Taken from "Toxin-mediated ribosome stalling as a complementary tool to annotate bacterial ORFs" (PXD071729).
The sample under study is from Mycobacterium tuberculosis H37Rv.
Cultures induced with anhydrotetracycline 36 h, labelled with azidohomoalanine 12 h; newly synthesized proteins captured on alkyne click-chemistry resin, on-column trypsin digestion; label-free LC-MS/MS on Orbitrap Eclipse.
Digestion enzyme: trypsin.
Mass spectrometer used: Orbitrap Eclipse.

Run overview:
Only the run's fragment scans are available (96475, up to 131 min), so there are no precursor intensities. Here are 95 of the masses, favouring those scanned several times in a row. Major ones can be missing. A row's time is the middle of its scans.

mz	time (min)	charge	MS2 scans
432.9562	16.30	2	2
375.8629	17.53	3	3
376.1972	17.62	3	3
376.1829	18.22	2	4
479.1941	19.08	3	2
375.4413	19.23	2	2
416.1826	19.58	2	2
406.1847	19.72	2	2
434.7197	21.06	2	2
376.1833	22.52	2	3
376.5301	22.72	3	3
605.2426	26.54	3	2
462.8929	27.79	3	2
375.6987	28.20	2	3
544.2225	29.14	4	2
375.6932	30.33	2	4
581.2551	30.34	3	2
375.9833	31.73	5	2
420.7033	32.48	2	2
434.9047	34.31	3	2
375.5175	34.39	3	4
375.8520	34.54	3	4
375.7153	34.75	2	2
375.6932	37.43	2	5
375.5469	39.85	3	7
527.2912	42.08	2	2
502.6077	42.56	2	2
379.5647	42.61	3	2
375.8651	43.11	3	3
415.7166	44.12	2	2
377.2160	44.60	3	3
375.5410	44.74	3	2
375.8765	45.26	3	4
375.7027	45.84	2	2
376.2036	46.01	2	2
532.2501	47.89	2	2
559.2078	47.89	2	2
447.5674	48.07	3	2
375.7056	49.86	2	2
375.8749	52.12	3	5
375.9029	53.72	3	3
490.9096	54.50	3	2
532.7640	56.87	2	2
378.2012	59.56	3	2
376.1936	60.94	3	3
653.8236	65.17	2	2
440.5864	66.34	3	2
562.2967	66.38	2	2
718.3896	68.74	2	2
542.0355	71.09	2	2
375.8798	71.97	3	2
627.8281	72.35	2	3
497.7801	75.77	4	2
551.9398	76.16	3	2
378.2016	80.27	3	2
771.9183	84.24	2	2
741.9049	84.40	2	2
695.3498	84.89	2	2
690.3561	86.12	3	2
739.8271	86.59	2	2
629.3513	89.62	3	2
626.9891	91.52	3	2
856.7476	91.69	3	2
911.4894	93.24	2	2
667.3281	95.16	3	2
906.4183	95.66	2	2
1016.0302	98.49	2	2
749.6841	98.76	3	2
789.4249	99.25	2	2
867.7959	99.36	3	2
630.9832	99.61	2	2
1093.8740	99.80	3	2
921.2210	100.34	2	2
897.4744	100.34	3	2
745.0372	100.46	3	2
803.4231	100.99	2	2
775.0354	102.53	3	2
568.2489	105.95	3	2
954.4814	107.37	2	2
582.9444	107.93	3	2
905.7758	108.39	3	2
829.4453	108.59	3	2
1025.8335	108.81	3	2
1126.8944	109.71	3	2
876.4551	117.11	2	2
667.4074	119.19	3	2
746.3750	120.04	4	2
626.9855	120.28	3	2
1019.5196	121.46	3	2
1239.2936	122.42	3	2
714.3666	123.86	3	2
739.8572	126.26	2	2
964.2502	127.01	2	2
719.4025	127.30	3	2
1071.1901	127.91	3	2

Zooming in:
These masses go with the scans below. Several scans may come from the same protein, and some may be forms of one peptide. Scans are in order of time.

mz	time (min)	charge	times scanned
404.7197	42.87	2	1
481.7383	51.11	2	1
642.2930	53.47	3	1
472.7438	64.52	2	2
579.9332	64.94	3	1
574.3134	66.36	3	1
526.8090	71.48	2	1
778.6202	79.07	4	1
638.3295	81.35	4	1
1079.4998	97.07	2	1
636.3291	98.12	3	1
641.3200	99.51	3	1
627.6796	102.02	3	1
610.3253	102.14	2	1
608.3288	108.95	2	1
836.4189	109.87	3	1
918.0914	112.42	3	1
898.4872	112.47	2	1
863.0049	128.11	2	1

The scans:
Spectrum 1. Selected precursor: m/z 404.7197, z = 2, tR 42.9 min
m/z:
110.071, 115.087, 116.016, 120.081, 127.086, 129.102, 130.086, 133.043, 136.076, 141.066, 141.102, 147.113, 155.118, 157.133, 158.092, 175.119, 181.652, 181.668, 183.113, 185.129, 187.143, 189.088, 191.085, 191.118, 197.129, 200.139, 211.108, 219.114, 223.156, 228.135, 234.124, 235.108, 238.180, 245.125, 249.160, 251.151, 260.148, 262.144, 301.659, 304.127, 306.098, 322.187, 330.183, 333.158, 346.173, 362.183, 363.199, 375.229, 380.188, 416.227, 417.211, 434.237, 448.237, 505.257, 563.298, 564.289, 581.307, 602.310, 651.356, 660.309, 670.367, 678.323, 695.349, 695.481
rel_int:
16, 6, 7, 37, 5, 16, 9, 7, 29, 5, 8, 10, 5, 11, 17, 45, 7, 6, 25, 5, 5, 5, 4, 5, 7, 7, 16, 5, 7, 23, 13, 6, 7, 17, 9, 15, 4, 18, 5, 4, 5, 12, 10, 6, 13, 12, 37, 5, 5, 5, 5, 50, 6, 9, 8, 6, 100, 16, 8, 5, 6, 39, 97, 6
Fragment matches: y1 (175.119), y3 (363.199), y4 (434.237), y5 (581.307), y6 (695.349), b2 (228.135), y1-NH3 (158.092), y2-NH3 (245.125), y3-NH3 (346.173), y4-H2O (416.227), y4-NH3 (417.211), y5-H2O (563.298), y6-NH3 (678.323), b2-NH3 (211.108), a2 (200.139), int TS (189.088), int FA-CO (191.118), int FA (219.114), int NFA (333.158), imm F (120.081)
Candidate: INFATSR
Estimated probability: 0.99

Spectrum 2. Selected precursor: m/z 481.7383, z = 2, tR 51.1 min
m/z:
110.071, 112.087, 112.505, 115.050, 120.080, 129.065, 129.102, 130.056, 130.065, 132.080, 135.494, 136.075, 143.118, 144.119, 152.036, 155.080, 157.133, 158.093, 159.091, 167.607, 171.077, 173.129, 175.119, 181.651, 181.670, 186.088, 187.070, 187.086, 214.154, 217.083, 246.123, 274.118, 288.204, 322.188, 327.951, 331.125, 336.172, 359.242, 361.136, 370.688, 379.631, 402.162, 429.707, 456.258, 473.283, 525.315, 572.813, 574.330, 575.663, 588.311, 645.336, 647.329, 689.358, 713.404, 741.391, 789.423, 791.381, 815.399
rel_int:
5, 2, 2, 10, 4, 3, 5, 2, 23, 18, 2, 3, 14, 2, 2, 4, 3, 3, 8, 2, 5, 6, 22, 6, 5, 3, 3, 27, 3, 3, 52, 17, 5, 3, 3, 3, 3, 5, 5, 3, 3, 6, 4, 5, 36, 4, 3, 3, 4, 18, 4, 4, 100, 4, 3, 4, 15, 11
Fragment matches: y1 (175.119), y2 (288.204), y3 (359.242), y4 (473.283), y5 (588.311), y6 (689.358), b2 (274.118), y1-NH3 (158.093), y4-NH3 (456.258), y7-NH3++ (429.707), a2 (246.123), int NA (186.088), int TD (217.083), int TDN (331.125), int TDNA (402.162), imm R-NH3 (112.087), imm W (159.091)
Candidate: SWTDNAIR
Estimated probability: 0.99

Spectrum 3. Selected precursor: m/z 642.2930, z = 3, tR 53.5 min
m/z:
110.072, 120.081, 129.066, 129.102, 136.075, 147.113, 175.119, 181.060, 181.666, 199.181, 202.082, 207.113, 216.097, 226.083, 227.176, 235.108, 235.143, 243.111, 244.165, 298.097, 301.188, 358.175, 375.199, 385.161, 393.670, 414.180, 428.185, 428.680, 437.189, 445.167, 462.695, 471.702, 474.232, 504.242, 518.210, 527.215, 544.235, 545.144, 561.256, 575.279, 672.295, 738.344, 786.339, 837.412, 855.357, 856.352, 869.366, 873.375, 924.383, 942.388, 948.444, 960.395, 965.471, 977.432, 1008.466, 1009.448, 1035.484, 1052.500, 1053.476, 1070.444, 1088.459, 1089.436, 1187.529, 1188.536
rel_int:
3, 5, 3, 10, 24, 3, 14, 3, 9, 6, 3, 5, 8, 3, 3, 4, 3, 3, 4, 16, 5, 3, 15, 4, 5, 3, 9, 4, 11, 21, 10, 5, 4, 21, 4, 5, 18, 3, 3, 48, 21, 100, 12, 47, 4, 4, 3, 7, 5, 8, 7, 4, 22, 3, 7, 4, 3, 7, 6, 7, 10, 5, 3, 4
Fragment matches: y1 (175.119), y3 (375.199), y4 (504.242), y5 (575.279), y6 (738.344), y7 (837.412), y8 (965.471), y9 (1052.500), b2 (298.097), b3 (445.167), b4 (544.235), b5 (672.295), b6 (786.339), b6++ (393.670), b7 (873.375), b7++ (437.189), b8 (960.395), b9 (1088.459), b10 (1187.529), y3-NH3 (358.175), y8-NH3 (948.444), y8-H2O++ (474.232), y9-NH3 (1035.484), b6-NH3++ (385.161), b7-H2O (855.357), b7-H2O++ (428.185), b8-H2O (942.388), b8-H2O++ (471.702), b9-H2O (1070.444), int NS (202.082), int YA-CO (207.113), int SQ (216.097), int YA (235.108), int QN (243.111), imm H (110.072), imm F (120.081), imm Y (136.075), b10 M+1 (1188.536)
Candidate: C(cam)HFVQNSSQVYAEAER
Estimated probability: 0.99

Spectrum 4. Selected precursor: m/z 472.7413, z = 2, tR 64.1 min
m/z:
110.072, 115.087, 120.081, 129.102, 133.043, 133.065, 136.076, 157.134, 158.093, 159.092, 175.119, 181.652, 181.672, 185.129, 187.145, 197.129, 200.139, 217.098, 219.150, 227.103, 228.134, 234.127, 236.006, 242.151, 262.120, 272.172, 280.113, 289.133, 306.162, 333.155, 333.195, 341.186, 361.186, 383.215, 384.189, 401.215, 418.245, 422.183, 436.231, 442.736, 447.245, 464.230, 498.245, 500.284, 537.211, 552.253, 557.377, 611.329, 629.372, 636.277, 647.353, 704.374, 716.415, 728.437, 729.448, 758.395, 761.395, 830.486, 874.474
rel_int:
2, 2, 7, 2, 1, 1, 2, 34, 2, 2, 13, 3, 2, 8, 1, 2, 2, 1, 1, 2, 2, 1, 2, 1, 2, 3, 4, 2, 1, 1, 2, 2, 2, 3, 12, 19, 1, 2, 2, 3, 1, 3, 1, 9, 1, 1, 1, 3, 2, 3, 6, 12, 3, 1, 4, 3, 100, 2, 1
Fragment matches: y1 (175.119), y3 (383.215), y4 (498.245), y5 (611.329), y5++ (306.162), y6 (758.395), b3 (447.245), y1-NH3 (158.093), p-NH3++ (464.230), imm H (110.072), imm F (120.081), imm W (159.092)
Candidate: WFLDHAR
Estimated probability: 0.90
Likely also present: ALGGFVPER (2+, m/z 473.26): b2 (185.129), b3 (242.151), y3 (401.215), y4 (500.284), y5 (647.353), y6 (704.374), y7 (761.395), y8 (874.474)

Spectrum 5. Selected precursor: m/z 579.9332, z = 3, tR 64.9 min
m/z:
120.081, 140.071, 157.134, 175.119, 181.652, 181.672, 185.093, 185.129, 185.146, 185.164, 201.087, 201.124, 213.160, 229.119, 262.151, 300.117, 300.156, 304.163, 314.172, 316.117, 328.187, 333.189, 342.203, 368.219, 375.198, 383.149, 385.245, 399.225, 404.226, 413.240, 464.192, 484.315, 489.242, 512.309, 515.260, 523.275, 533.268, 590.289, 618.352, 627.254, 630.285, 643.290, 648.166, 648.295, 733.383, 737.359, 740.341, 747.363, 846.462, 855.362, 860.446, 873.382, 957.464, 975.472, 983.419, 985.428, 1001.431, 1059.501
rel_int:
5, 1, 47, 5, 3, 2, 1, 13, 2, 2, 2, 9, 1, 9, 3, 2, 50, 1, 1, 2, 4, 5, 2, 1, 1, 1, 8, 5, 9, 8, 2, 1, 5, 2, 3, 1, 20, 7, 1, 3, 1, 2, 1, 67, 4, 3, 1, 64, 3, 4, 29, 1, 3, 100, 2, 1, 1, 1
Fragment matches: y1 (175.119), y2 (304.163), y3 (375.198), y4 (489.242), y5 (590.289), y6 (737.359), b8 (873.382), b9 (1001.431), b5-H2O (464.192), b6-H2O (627.254), b7-H2O (740.341), b8-H2O (855.362), b9-H2O (983.419), imm F (120.081)
Candidate: ETGGHYLDQFTNAER
Estimated probability: 0.90
Likely also present: AIDLVDEAASR (2+, m/z 580.30): b2 (185.129), y2 (262.151), b3 (300.156), y3 (333.189), y4 (404.226), b4 (413.240), b5 (512.309), y5 (533.268), y6 (648.295), y7 (747.363), y8 (860.446), y9 (975.472)

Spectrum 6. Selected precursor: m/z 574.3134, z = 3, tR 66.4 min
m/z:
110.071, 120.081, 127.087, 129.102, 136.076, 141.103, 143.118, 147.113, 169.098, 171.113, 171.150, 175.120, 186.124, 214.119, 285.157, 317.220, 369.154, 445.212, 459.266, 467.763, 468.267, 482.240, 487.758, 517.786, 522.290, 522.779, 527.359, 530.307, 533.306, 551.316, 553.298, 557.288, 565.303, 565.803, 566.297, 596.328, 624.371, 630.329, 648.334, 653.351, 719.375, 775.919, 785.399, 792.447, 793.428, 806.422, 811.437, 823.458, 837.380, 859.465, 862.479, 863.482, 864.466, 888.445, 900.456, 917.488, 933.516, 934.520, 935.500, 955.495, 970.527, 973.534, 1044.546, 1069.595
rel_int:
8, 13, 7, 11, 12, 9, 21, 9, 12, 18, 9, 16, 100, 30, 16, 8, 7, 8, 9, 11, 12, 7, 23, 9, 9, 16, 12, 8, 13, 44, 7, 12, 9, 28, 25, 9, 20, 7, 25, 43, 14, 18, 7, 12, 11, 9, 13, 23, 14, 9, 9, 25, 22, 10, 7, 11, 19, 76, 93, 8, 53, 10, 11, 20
Fragment matches: y1 (175.120), y4 (468.267), y6 (596.328), y7 (653.351), y9 (823.458), y10 (970.527), y11 (1069.595), y15++ (719.375), y16++ (775.919), y17++ (811.437), b2 (171.113), b10 (955.495), a2 (143.118), int GIGG (285.157), int SSGH (369.154), imm H (110.071), imm F (120.081)
Candidate: VALSSGHVFGIGGAGHVR
Estimated probability: 0.99

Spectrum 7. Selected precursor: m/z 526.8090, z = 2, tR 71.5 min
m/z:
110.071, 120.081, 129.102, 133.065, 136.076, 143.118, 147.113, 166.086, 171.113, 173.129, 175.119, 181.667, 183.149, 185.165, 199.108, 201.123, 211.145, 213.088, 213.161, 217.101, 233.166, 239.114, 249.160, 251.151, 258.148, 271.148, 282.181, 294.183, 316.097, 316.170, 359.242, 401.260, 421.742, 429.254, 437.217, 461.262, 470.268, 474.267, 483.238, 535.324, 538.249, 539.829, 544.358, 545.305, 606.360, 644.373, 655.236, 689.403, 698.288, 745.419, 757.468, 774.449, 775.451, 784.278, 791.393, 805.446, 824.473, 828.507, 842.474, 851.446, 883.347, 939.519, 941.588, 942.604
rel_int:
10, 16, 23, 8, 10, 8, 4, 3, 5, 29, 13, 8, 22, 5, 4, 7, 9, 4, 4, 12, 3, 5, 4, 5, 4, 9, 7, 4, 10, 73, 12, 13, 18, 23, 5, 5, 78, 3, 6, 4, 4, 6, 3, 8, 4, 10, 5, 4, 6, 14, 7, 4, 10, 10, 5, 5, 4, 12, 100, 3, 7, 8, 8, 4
Fragment matches: y1 (175.119), y3 (359.242), y4 (474.267), y5 (545.305), y6 (644.373), y7 (745.419), y8 (842.474), y8++ (421.742), y9 (939.519), y9++ (470.268), b2 (211.145), y8-H2O (824.473), y9-H2O++ (461.262), a2 (183.149), int VA-CO (143.118), int VA (171.113), int TV-CO (173.129), int PT (199.108), int TV (201.123)
Candidate: LPPTVADALR
Estimated probability: 0.99

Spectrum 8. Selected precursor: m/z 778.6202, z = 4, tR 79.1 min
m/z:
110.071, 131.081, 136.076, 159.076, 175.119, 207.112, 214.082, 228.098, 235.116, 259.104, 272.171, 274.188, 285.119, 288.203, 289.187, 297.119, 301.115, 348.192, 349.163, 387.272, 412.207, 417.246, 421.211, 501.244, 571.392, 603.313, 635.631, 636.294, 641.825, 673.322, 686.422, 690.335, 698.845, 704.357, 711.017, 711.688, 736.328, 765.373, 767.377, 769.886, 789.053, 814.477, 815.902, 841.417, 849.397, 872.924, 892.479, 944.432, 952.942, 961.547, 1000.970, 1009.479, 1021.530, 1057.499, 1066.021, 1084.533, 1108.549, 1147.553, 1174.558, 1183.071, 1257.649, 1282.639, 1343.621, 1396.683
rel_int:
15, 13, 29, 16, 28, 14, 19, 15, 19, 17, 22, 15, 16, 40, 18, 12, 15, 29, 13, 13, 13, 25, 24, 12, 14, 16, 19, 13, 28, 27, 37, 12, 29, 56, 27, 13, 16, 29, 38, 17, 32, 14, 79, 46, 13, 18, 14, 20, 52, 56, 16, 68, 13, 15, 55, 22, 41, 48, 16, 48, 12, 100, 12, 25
Fragment matches: y1 (175.119), y2 (288.203), y3 (417.246), y5 (603.313), y6 (704.357), y7 (841.417), y7++ (421.211), y10 (1084.533), y12 (1282.639), y12++ (641.825), y13 (1396.683), y13++ (698.845), y14++ (767.377), y15++ (815.902), y16++ (872.924), y17++ (952.942), y17+++ (635.631), y18++ (1009.479), y18+++ (673.322), y19++ (1066.021), y19+++ (711.017), y20++ (1147.553), y20+++ (765.373), y21++ (1183.071), y21+++ (789.053), b2 (159.076), y7-H2O++ (412.207), y13-NH3++ (690.335), y17-NH3++ (944.432), y18-NH3++ (1000.970), y19-NH3++ (1057.499), y21-NH3++ (1174.558), b3-H2O (228.098), b4-H2O (285.119), b17-H2O++ (849.397), a2 (131.081), int SGN (259.104), int AYL (348.192), int NPH (349.163), imm H (110.071), imm Y (136.076)
Candidate: ASSGSSGNVAYLLC(cam)NPHNPTGSVHTADELR
Estimated probability: 0.99

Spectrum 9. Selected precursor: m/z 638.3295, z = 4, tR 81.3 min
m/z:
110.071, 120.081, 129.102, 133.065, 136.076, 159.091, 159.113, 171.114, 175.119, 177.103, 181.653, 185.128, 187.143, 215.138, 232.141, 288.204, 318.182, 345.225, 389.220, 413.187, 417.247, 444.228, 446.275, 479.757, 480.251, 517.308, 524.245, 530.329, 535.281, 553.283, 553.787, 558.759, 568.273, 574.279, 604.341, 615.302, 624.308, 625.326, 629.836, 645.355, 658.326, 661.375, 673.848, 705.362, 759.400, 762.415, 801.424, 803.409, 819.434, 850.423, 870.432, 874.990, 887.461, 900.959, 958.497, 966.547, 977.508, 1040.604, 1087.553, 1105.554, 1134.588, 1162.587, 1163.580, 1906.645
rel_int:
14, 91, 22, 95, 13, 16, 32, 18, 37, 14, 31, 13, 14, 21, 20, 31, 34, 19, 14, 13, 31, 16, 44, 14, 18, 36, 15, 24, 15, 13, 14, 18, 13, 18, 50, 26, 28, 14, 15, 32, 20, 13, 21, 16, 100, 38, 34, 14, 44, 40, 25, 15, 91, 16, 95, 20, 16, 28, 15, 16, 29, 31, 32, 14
Fragment matches: y1 (175.119), y2 (232.141), y3 (345.225), y4 (446.275), y5 (517.308), y6 (604.341), y8 (762.415), y9 (819.434), y11 (977.508), y13 (1105.554), y13++ (553.283), b4 (524.245), b10++ (624.308), b11++ (673.848), y9-H2O (801.424), y11-H2O++ (480.251), y13-H2O (1087.553), b9-H2O++ (558.759), b10-H2O++ (615.302), imm H (110.071), imm W (159.091), y13++ M+1 (553.787)
Candidate: EEKHPTPEWIVVGAGTGGTSATIGR
Estimated probability: 0.99
Likely also present: LGFAQNDIELR (2+, m/z 638.34): b2 (171.114), y2 (288.204), b3 (318.182), b4 (389.220), y3 (417.247), y4 (530.329), y5 (645.355), y6 (759.400), y7 (887.461), y8 (958.497), y10 (1162.587)

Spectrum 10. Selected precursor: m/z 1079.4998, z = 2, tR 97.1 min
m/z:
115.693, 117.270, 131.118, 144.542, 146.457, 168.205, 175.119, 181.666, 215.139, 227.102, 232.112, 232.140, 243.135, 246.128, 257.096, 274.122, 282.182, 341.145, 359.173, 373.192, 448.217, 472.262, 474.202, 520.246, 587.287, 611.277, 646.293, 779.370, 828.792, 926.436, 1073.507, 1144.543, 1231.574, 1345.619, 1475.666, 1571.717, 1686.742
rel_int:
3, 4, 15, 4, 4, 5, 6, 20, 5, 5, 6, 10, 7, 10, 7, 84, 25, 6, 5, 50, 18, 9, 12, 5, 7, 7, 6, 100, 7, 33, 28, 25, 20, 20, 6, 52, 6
Fragment matches: y1 (175.119), y2 (232.140), y4 (448.217), y5 (611.277), y7 (779.370), y8 (926.436), y9 (1073.507), y10 (1144.543), y11 (1231.574), y12 (1345.619), y14 (1571.717), y15 (1686.742), b2 (274.122), b3 (373.192), b4 (472.262), b5 (587.287), a2 (246.128), int PE (227.102), int PEN (341.145), int C(cam)VV (359.173), int C(cam)VVD (474.202)
Candidate: LC(cam)VVDPENSAFFPAYSEGR
Estimated probability: 0.99

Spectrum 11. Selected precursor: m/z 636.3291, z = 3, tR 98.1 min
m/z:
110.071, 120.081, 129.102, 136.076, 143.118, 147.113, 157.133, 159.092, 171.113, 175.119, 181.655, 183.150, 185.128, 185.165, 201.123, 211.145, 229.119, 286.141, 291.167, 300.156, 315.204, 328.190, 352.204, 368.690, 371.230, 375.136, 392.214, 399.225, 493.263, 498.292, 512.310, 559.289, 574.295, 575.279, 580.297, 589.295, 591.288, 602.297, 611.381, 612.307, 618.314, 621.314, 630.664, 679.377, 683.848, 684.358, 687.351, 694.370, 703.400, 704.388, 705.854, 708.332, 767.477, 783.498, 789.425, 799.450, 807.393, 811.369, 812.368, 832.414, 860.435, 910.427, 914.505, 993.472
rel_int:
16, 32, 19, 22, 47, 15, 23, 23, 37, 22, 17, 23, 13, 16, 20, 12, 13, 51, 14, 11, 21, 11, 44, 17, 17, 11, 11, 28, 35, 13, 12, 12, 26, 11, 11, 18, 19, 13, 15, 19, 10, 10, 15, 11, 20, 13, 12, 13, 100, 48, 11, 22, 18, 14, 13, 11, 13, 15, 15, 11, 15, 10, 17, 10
Fragment matches: y1 (147.113), y6 (708.332), y7 (807.393), y8 (993.472), y10++ (602.297), b6 (591.288), b9 (914.505), y1-H2O (129.102), b8-H2O++ (392.214), p-NH3+++ (630.664), imm H (110.071), imm W (159.092)
Candidate: AHPADVLPLWVAEM(ox)DVK
Estimated probability: 0.90

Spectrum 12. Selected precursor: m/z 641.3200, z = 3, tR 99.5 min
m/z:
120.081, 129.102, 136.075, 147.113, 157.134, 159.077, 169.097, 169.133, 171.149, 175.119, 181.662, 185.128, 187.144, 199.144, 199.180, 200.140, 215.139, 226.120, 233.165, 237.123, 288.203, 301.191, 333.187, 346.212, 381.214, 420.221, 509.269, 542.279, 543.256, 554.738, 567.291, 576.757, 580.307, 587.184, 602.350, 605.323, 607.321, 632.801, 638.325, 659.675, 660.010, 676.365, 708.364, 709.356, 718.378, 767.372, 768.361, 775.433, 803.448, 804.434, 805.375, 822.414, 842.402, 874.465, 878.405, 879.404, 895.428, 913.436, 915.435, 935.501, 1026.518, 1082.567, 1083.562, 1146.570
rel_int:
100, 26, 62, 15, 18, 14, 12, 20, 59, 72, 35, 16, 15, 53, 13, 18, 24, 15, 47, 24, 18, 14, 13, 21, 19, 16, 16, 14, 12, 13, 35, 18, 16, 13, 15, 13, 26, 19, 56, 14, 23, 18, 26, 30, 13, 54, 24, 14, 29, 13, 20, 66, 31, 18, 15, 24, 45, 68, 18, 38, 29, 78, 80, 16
Fragment matches: y1 (175.119), y3 (333.187), y4 (420.221), y5 (567.291), y6 (638.325), y7 (767.372), y8 (895.428), b8 (842.402), b9 (913.436), b10 (1026.518), y8-NH3 (878.405), b7-H2O (709.356), imm F (120.081), y8-NH3 M+1 (879.404)
Candidate: GDGRIDLDALQEAFSSAR via the M+1 peak
Estimated probability: 0.99

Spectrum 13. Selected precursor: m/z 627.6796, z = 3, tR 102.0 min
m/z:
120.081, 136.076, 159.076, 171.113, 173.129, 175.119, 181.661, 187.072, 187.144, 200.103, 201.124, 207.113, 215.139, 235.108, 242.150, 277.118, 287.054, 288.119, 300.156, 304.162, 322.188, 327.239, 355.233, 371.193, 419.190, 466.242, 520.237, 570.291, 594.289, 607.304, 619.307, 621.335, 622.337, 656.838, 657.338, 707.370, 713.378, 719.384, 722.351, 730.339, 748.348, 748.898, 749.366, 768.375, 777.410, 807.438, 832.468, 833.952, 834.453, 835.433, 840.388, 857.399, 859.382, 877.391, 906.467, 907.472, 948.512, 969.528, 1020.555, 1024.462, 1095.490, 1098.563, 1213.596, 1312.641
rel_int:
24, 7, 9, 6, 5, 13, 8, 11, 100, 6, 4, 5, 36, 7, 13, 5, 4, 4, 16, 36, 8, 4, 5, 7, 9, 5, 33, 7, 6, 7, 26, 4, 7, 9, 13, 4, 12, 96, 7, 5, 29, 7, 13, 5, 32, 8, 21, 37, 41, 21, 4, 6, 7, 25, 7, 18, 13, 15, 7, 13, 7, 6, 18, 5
Fragment matches: y1 (175.119), y3 (466.242), y5 (622.337), y6 (719.384), y7 (832.468), y8 (969.528), y9 (1098.563), y10 (1213.596), y10++ (607.304), y11++ (656.838), y12++ (713.378), y13++ (748.898), y14++ (777.410), y15++ (833.952), b2 (215.139), a2 (187.144), int LG (171.113), int LGA (242.150), int LLGA (355.233), imm Y (136.076), y11++ M+1 (657.338), y15++ M+1 (834.453)
Candidate: TLLGALVDEHLPGVQYR
Estimated probability: 0.99
Likely also present: DALAQASEAFEEVTDER (3+, m/z 627.62): b2 (187.072), b3 (300.156), y2 (304.162), b4 (371.193), y3 (419.190), y4 (520.237), b6 (570.291), y5 (619.307), y6 (748.348), b9 (857.399), y7 (877.391), y8 (1024.462), y9 (1095.490)

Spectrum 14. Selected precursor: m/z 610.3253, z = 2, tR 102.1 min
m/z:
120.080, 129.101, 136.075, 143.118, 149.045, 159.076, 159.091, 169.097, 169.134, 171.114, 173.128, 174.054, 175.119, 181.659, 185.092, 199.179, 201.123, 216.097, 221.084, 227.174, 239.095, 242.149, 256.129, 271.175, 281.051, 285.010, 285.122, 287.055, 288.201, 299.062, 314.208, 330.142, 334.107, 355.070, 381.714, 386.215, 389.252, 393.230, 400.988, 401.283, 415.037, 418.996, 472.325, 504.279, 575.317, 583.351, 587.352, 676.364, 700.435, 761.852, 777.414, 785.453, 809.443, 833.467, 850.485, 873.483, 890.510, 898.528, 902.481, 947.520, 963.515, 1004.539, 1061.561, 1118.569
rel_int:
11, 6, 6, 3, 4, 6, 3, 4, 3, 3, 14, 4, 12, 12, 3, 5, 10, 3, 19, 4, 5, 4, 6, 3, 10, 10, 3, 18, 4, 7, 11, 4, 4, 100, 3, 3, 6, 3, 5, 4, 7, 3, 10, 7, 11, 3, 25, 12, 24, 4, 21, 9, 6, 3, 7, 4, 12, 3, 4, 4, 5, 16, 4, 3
Fragment matches: y1 (175.119), y2 (288.201), y3 (401.283), y4 (472.325), y5 (587.352), y6 (700.435), y7 (890.510), y8 (1004.539), y9 (1061.561), b2 (159.076), b3 (216.097), b4 (330.142), y2-NH3 (271.175), y7-NH3 (873.483), imm W (159.091)
Candidate: TGGNW(kyn)LDALLR
Estimated probability: 0.90

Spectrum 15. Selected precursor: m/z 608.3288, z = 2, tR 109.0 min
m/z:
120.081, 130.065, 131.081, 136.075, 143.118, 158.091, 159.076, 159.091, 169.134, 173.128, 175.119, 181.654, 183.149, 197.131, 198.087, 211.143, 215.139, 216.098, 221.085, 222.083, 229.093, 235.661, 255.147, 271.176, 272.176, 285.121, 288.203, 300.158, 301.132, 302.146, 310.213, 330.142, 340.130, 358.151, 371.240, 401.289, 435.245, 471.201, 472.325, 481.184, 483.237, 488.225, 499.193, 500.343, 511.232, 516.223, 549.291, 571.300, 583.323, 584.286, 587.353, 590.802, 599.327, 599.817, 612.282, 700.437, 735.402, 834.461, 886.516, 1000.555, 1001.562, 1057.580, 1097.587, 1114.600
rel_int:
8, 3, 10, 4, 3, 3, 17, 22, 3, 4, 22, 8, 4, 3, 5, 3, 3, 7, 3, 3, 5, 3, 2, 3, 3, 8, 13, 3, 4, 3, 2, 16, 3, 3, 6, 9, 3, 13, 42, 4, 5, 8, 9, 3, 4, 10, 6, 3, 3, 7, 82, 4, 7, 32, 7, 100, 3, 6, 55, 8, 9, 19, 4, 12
Relative to scan 14, the neutral mass is about 3.99 Da lighter. Shared peaks include scan 14's b3, b4, y1, y2, y3, y4, y5 and y6. Shifted by that mass: scan 14's y7 to 886.516, y8 to 1000.555, y9 to 1057.580.
Fragment matches: y1 (175.119), y2 (288.203), y3 (401.289), y4 (472.325), y5 (587.353), y6 (700.437), y7 (886.516), y8 (1000.555), y9 (1057.580), y10 (1114.600), b2 (159.076), b3 (216.098), b4 (330.142), b5 (516.223), y1-NH3 (158.091), y2-NH3 (271.176), y7-NH3++ (435.245), y10-NH3 (1097.587), y10-NH3++ (549.291), b3-H2O (198.087), b5-NH3 (499.193), b6-NH3 (612.282), a2 (131.081), a4 (302.146), a5 (488.225), p-H2O++ (599.327), p-NH3++ (599.817), int GGN (229.093), int LDA (300.158), int NW (301.132), int GNW (358.151), imm W (159.091), y8 M+1 (1001.562)
Candidate: TGGNWLDALLR
Estimated probability: 0.99

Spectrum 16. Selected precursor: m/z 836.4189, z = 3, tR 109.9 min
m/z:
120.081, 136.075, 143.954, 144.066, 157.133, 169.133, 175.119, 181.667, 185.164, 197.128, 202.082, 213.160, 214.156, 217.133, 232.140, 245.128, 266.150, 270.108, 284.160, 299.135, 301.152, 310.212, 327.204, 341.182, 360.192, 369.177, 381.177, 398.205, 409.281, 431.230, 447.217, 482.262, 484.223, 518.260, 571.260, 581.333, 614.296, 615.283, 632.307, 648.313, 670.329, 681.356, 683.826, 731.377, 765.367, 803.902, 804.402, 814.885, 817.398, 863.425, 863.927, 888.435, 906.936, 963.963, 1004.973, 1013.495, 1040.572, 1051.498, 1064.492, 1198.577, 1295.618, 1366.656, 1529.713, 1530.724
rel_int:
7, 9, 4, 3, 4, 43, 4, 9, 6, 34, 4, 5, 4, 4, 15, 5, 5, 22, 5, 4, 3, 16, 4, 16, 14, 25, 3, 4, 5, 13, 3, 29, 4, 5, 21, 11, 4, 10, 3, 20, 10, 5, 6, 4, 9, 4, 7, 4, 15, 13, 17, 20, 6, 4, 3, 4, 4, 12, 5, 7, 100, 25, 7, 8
Fragment matches: y1 (175.119), y2 (232.140), y4 (484.223), y5 (571.260), y6 (670.329), y7 (817.398), y8 (888.435), y9 (1051.498), y10 (1198.577), y11 (1295.618), y11++ (648.313), y12 (1366.656), y12++ (683.826), y13 (1529.713), y13++ (765.367), y15++ (863.425), y16++ (906.936), y17++ (963.963), y18++ (1013.495), b3 (270.108), b4 (369.177), b5 (482.262), b6 (581.333), y18-NH3++ (1004.973), a4 (341.182), int PV-CO (169.133), int VI-CO (185.164), int PV (197.128), int NS (202.082), int VI (213.160), int PF-CO (217.133), int PF (245.128), int SPV-H2O (266.150), int SPV (284.160), int NSP (299.135), int VNS (301.152), int PVI (310.212), int IVN (327.204), int PVY (360.192), int VNSP (398.205), int PVIV (409.281), int PVYA (431.230), imm F (120.081), imm Y (136.075), y15++ M+1 (863.927), y13 M+1 (1530.724)
Candidate: GDPVIVNSPVYAPFYAFVSHDGR
Estimated probability: 0.99

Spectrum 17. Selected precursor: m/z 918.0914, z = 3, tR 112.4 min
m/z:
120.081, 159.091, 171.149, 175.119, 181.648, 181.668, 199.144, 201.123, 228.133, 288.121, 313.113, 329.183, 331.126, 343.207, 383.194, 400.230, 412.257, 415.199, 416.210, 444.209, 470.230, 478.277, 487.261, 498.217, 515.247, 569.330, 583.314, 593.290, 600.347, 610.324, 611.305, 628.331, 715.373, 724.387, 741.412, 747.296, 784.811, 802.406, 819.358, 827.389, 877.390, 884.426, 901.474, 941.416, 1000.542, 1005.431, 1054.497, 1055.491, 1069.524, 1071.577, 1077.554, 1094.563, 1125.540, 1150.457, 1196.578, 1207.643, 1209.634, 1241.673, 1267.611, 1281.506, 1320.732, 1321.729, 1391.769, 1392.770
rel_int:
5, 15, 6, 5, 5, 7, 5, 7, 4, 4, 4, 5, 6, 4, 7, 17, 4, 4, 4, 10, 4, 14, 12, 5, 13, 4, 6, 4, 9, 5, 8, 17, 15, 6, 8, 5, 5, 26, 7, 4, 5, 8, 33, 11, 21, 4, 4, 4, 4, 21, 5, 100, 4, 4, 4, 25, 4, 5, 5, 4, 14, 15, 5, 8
Fragment matches: y1 (175.119), y3 (343.207), y4 (400.230), y5 (487.261), y6 (600.347), y7 (715.373), y8 (802.406), y9 (901.474), y10 (1000.542), y11 (1071.577), y13 (1241.673), b8 (819.358), b11 (1150.457), b12 (1281.506), y5-NH3 (470.230), y6-NH3 (583.314), int TEG (288.121), imm F (120.081)
Candidate: ELGFDDAASDEMTEGLAVVSDLSGPAR
Estimated probability: 0.99
Likely also present: DTNLALLPIGYADGVFR (2+, m/z 917.99): b3 (331.126), b4 (444.209), y4 (478.277), b5 (515.247), b6 (628.331), b7 (741.412), y8 (884.426), y10 (1094.563), y11 (1207.643), y12 (1320.732), y13 (1391.769)

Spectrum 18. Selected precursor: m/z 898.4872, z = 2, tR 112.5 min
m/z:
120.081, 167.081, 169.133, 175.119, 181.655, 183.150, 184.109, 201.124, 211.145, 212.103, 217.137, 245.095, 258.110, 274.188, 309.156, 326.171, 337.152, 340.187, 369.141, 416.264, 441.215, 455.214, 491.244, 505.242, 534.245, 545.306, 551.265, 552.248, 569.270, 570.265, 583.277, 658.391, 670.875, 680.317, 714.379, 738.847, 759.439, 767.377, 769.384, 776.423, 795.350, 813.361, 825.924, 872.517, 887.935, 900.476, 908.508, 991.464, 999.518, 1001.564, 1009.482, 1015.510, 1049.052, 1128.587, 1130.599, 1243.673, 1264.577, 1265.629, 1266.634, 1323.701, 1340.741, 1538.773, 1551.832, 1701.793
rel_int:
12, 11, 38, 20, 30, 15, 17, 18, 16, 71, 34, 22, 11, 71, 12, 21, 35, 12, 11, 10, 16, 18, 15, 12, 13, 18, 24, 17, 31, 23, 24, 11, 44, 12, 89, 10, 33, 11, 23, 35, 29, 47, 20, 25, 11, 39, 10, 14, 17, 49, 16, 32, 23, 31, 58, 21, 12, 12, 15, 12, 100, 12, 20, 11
Fragment matches: y1 (175.119), y3 (416.264), y4 (545.306), y5 (658.391), y6 (759.439), y7 (872.517), y8 (1001.564), y9 (1130.599), y10 (1243.673), y11 (1340.741), y11++ (670.875), y13 (1551.832), y13++ (776.423), y11-NH3 (1323.701), a2 (217.137), int PNP (309.156), int PLE (340.187)
Candidate: MIPNPLEELTLEQLR
Estimated probability: 0.99
Likely also present: QPQSQPM(ox)PVEEQVVSIFLGTGGHLDSVPVEDVR (4+, m/z 898.45): y2 (274.188), b5 (569.270), y6 (714.379), b7 (813.361), y8 (900.476), b9 (1009.482), y9 (1015.510), y10 (1128.587)

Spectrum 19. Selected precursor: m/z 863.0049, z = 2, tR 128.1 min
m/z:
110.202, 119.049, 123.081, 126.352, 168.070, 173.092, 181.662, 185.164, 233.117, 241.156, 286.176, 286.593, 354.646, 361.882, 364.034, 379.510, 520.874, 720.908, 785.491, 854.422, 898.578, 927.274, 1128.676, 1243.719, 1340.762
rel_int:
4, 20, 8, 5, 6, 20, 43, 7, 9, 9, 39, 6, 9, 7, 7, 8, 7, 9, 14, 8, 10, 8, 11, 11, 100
Fragment matches: y7 (785.491), y8 (898.578), y10 (1128.676), y11 (1243.719), y12 (1340.762), b2 (173.092), b3 (286.176)
Candidate: TAIVPDVMLGIVEVLR
Estimated probability: 0.90

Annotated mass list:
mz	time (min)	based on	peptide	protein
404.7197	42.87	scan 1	INFATSR	Rv2294
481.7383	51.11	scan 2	SWTDNAIR	cds1
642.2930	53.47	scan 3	C(cam)HFVQNSSQVYAEAER	cds1
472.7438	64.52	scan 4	WFLDHAR	Rv2294
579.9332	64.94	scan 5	ETGGHYLDQFTNAER	cds1
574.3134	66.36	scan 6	VALSSGHVFGIGGAGHVR	Rv2294
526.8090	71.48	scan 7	LPPTVADALR	Rv2294
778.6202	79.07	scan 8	ASSGSSGNVAYLLC(cam)NPHNPTGSVHTADELR	Rv2294
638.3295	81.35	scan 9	EEKHPTPEWIVVGAGTGGTSATIGR	cds1
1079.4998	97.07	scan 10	LC(cam)VVDPENSAFFPAYSEGR	cds1
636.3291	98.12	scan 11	AHPADVLPLWVAEM(ox)DVK	Rv2294
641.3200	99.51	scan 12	GDGRIDLDALQEAFSSAR via the M+1 peak	Rv2294
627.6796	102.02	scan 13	TLLGALVDEHLPGVQYR	Rv2294
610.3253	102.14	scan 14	TGGNW(kyn)LDALLR	Rv2294
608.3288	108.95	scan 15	TGGNWLDALLR	Rv2294
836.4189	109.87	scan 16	GDPVIVNSPVYAPFYAFVSHDGR	Rv2294
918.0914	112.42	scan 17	ELGFDDAASDEMTEGLAVVSDLSGPAR	Rv2294
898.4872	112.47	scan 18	MIPNPLEELTLEQLR	Rv2294
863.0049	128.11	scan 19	TAIVPDVMLGIVEVLR	Rv2294

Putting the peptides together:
- Scans 1, 4, 6, 7, 8, 11, 12, 13, 14, 15, 16, 17, 18 and 19: 13 peptides of Putative cystathionine beta-lyase (Rv2294, P9WQ83). These scans cover residues 1-15, 25-51, 89-104, 110-132, 141-188, 284-294, 301-317 and 331-389 of its 407 residues.
- Scans 2, 3, 5, 9 and 10: 5 peptides of L-cysteine desulfhydrase Cds1 (cds1, O69652). These scans cover residues 15-22, 136-151, 155-169, 189-213 and 224-242 of its 368 residues.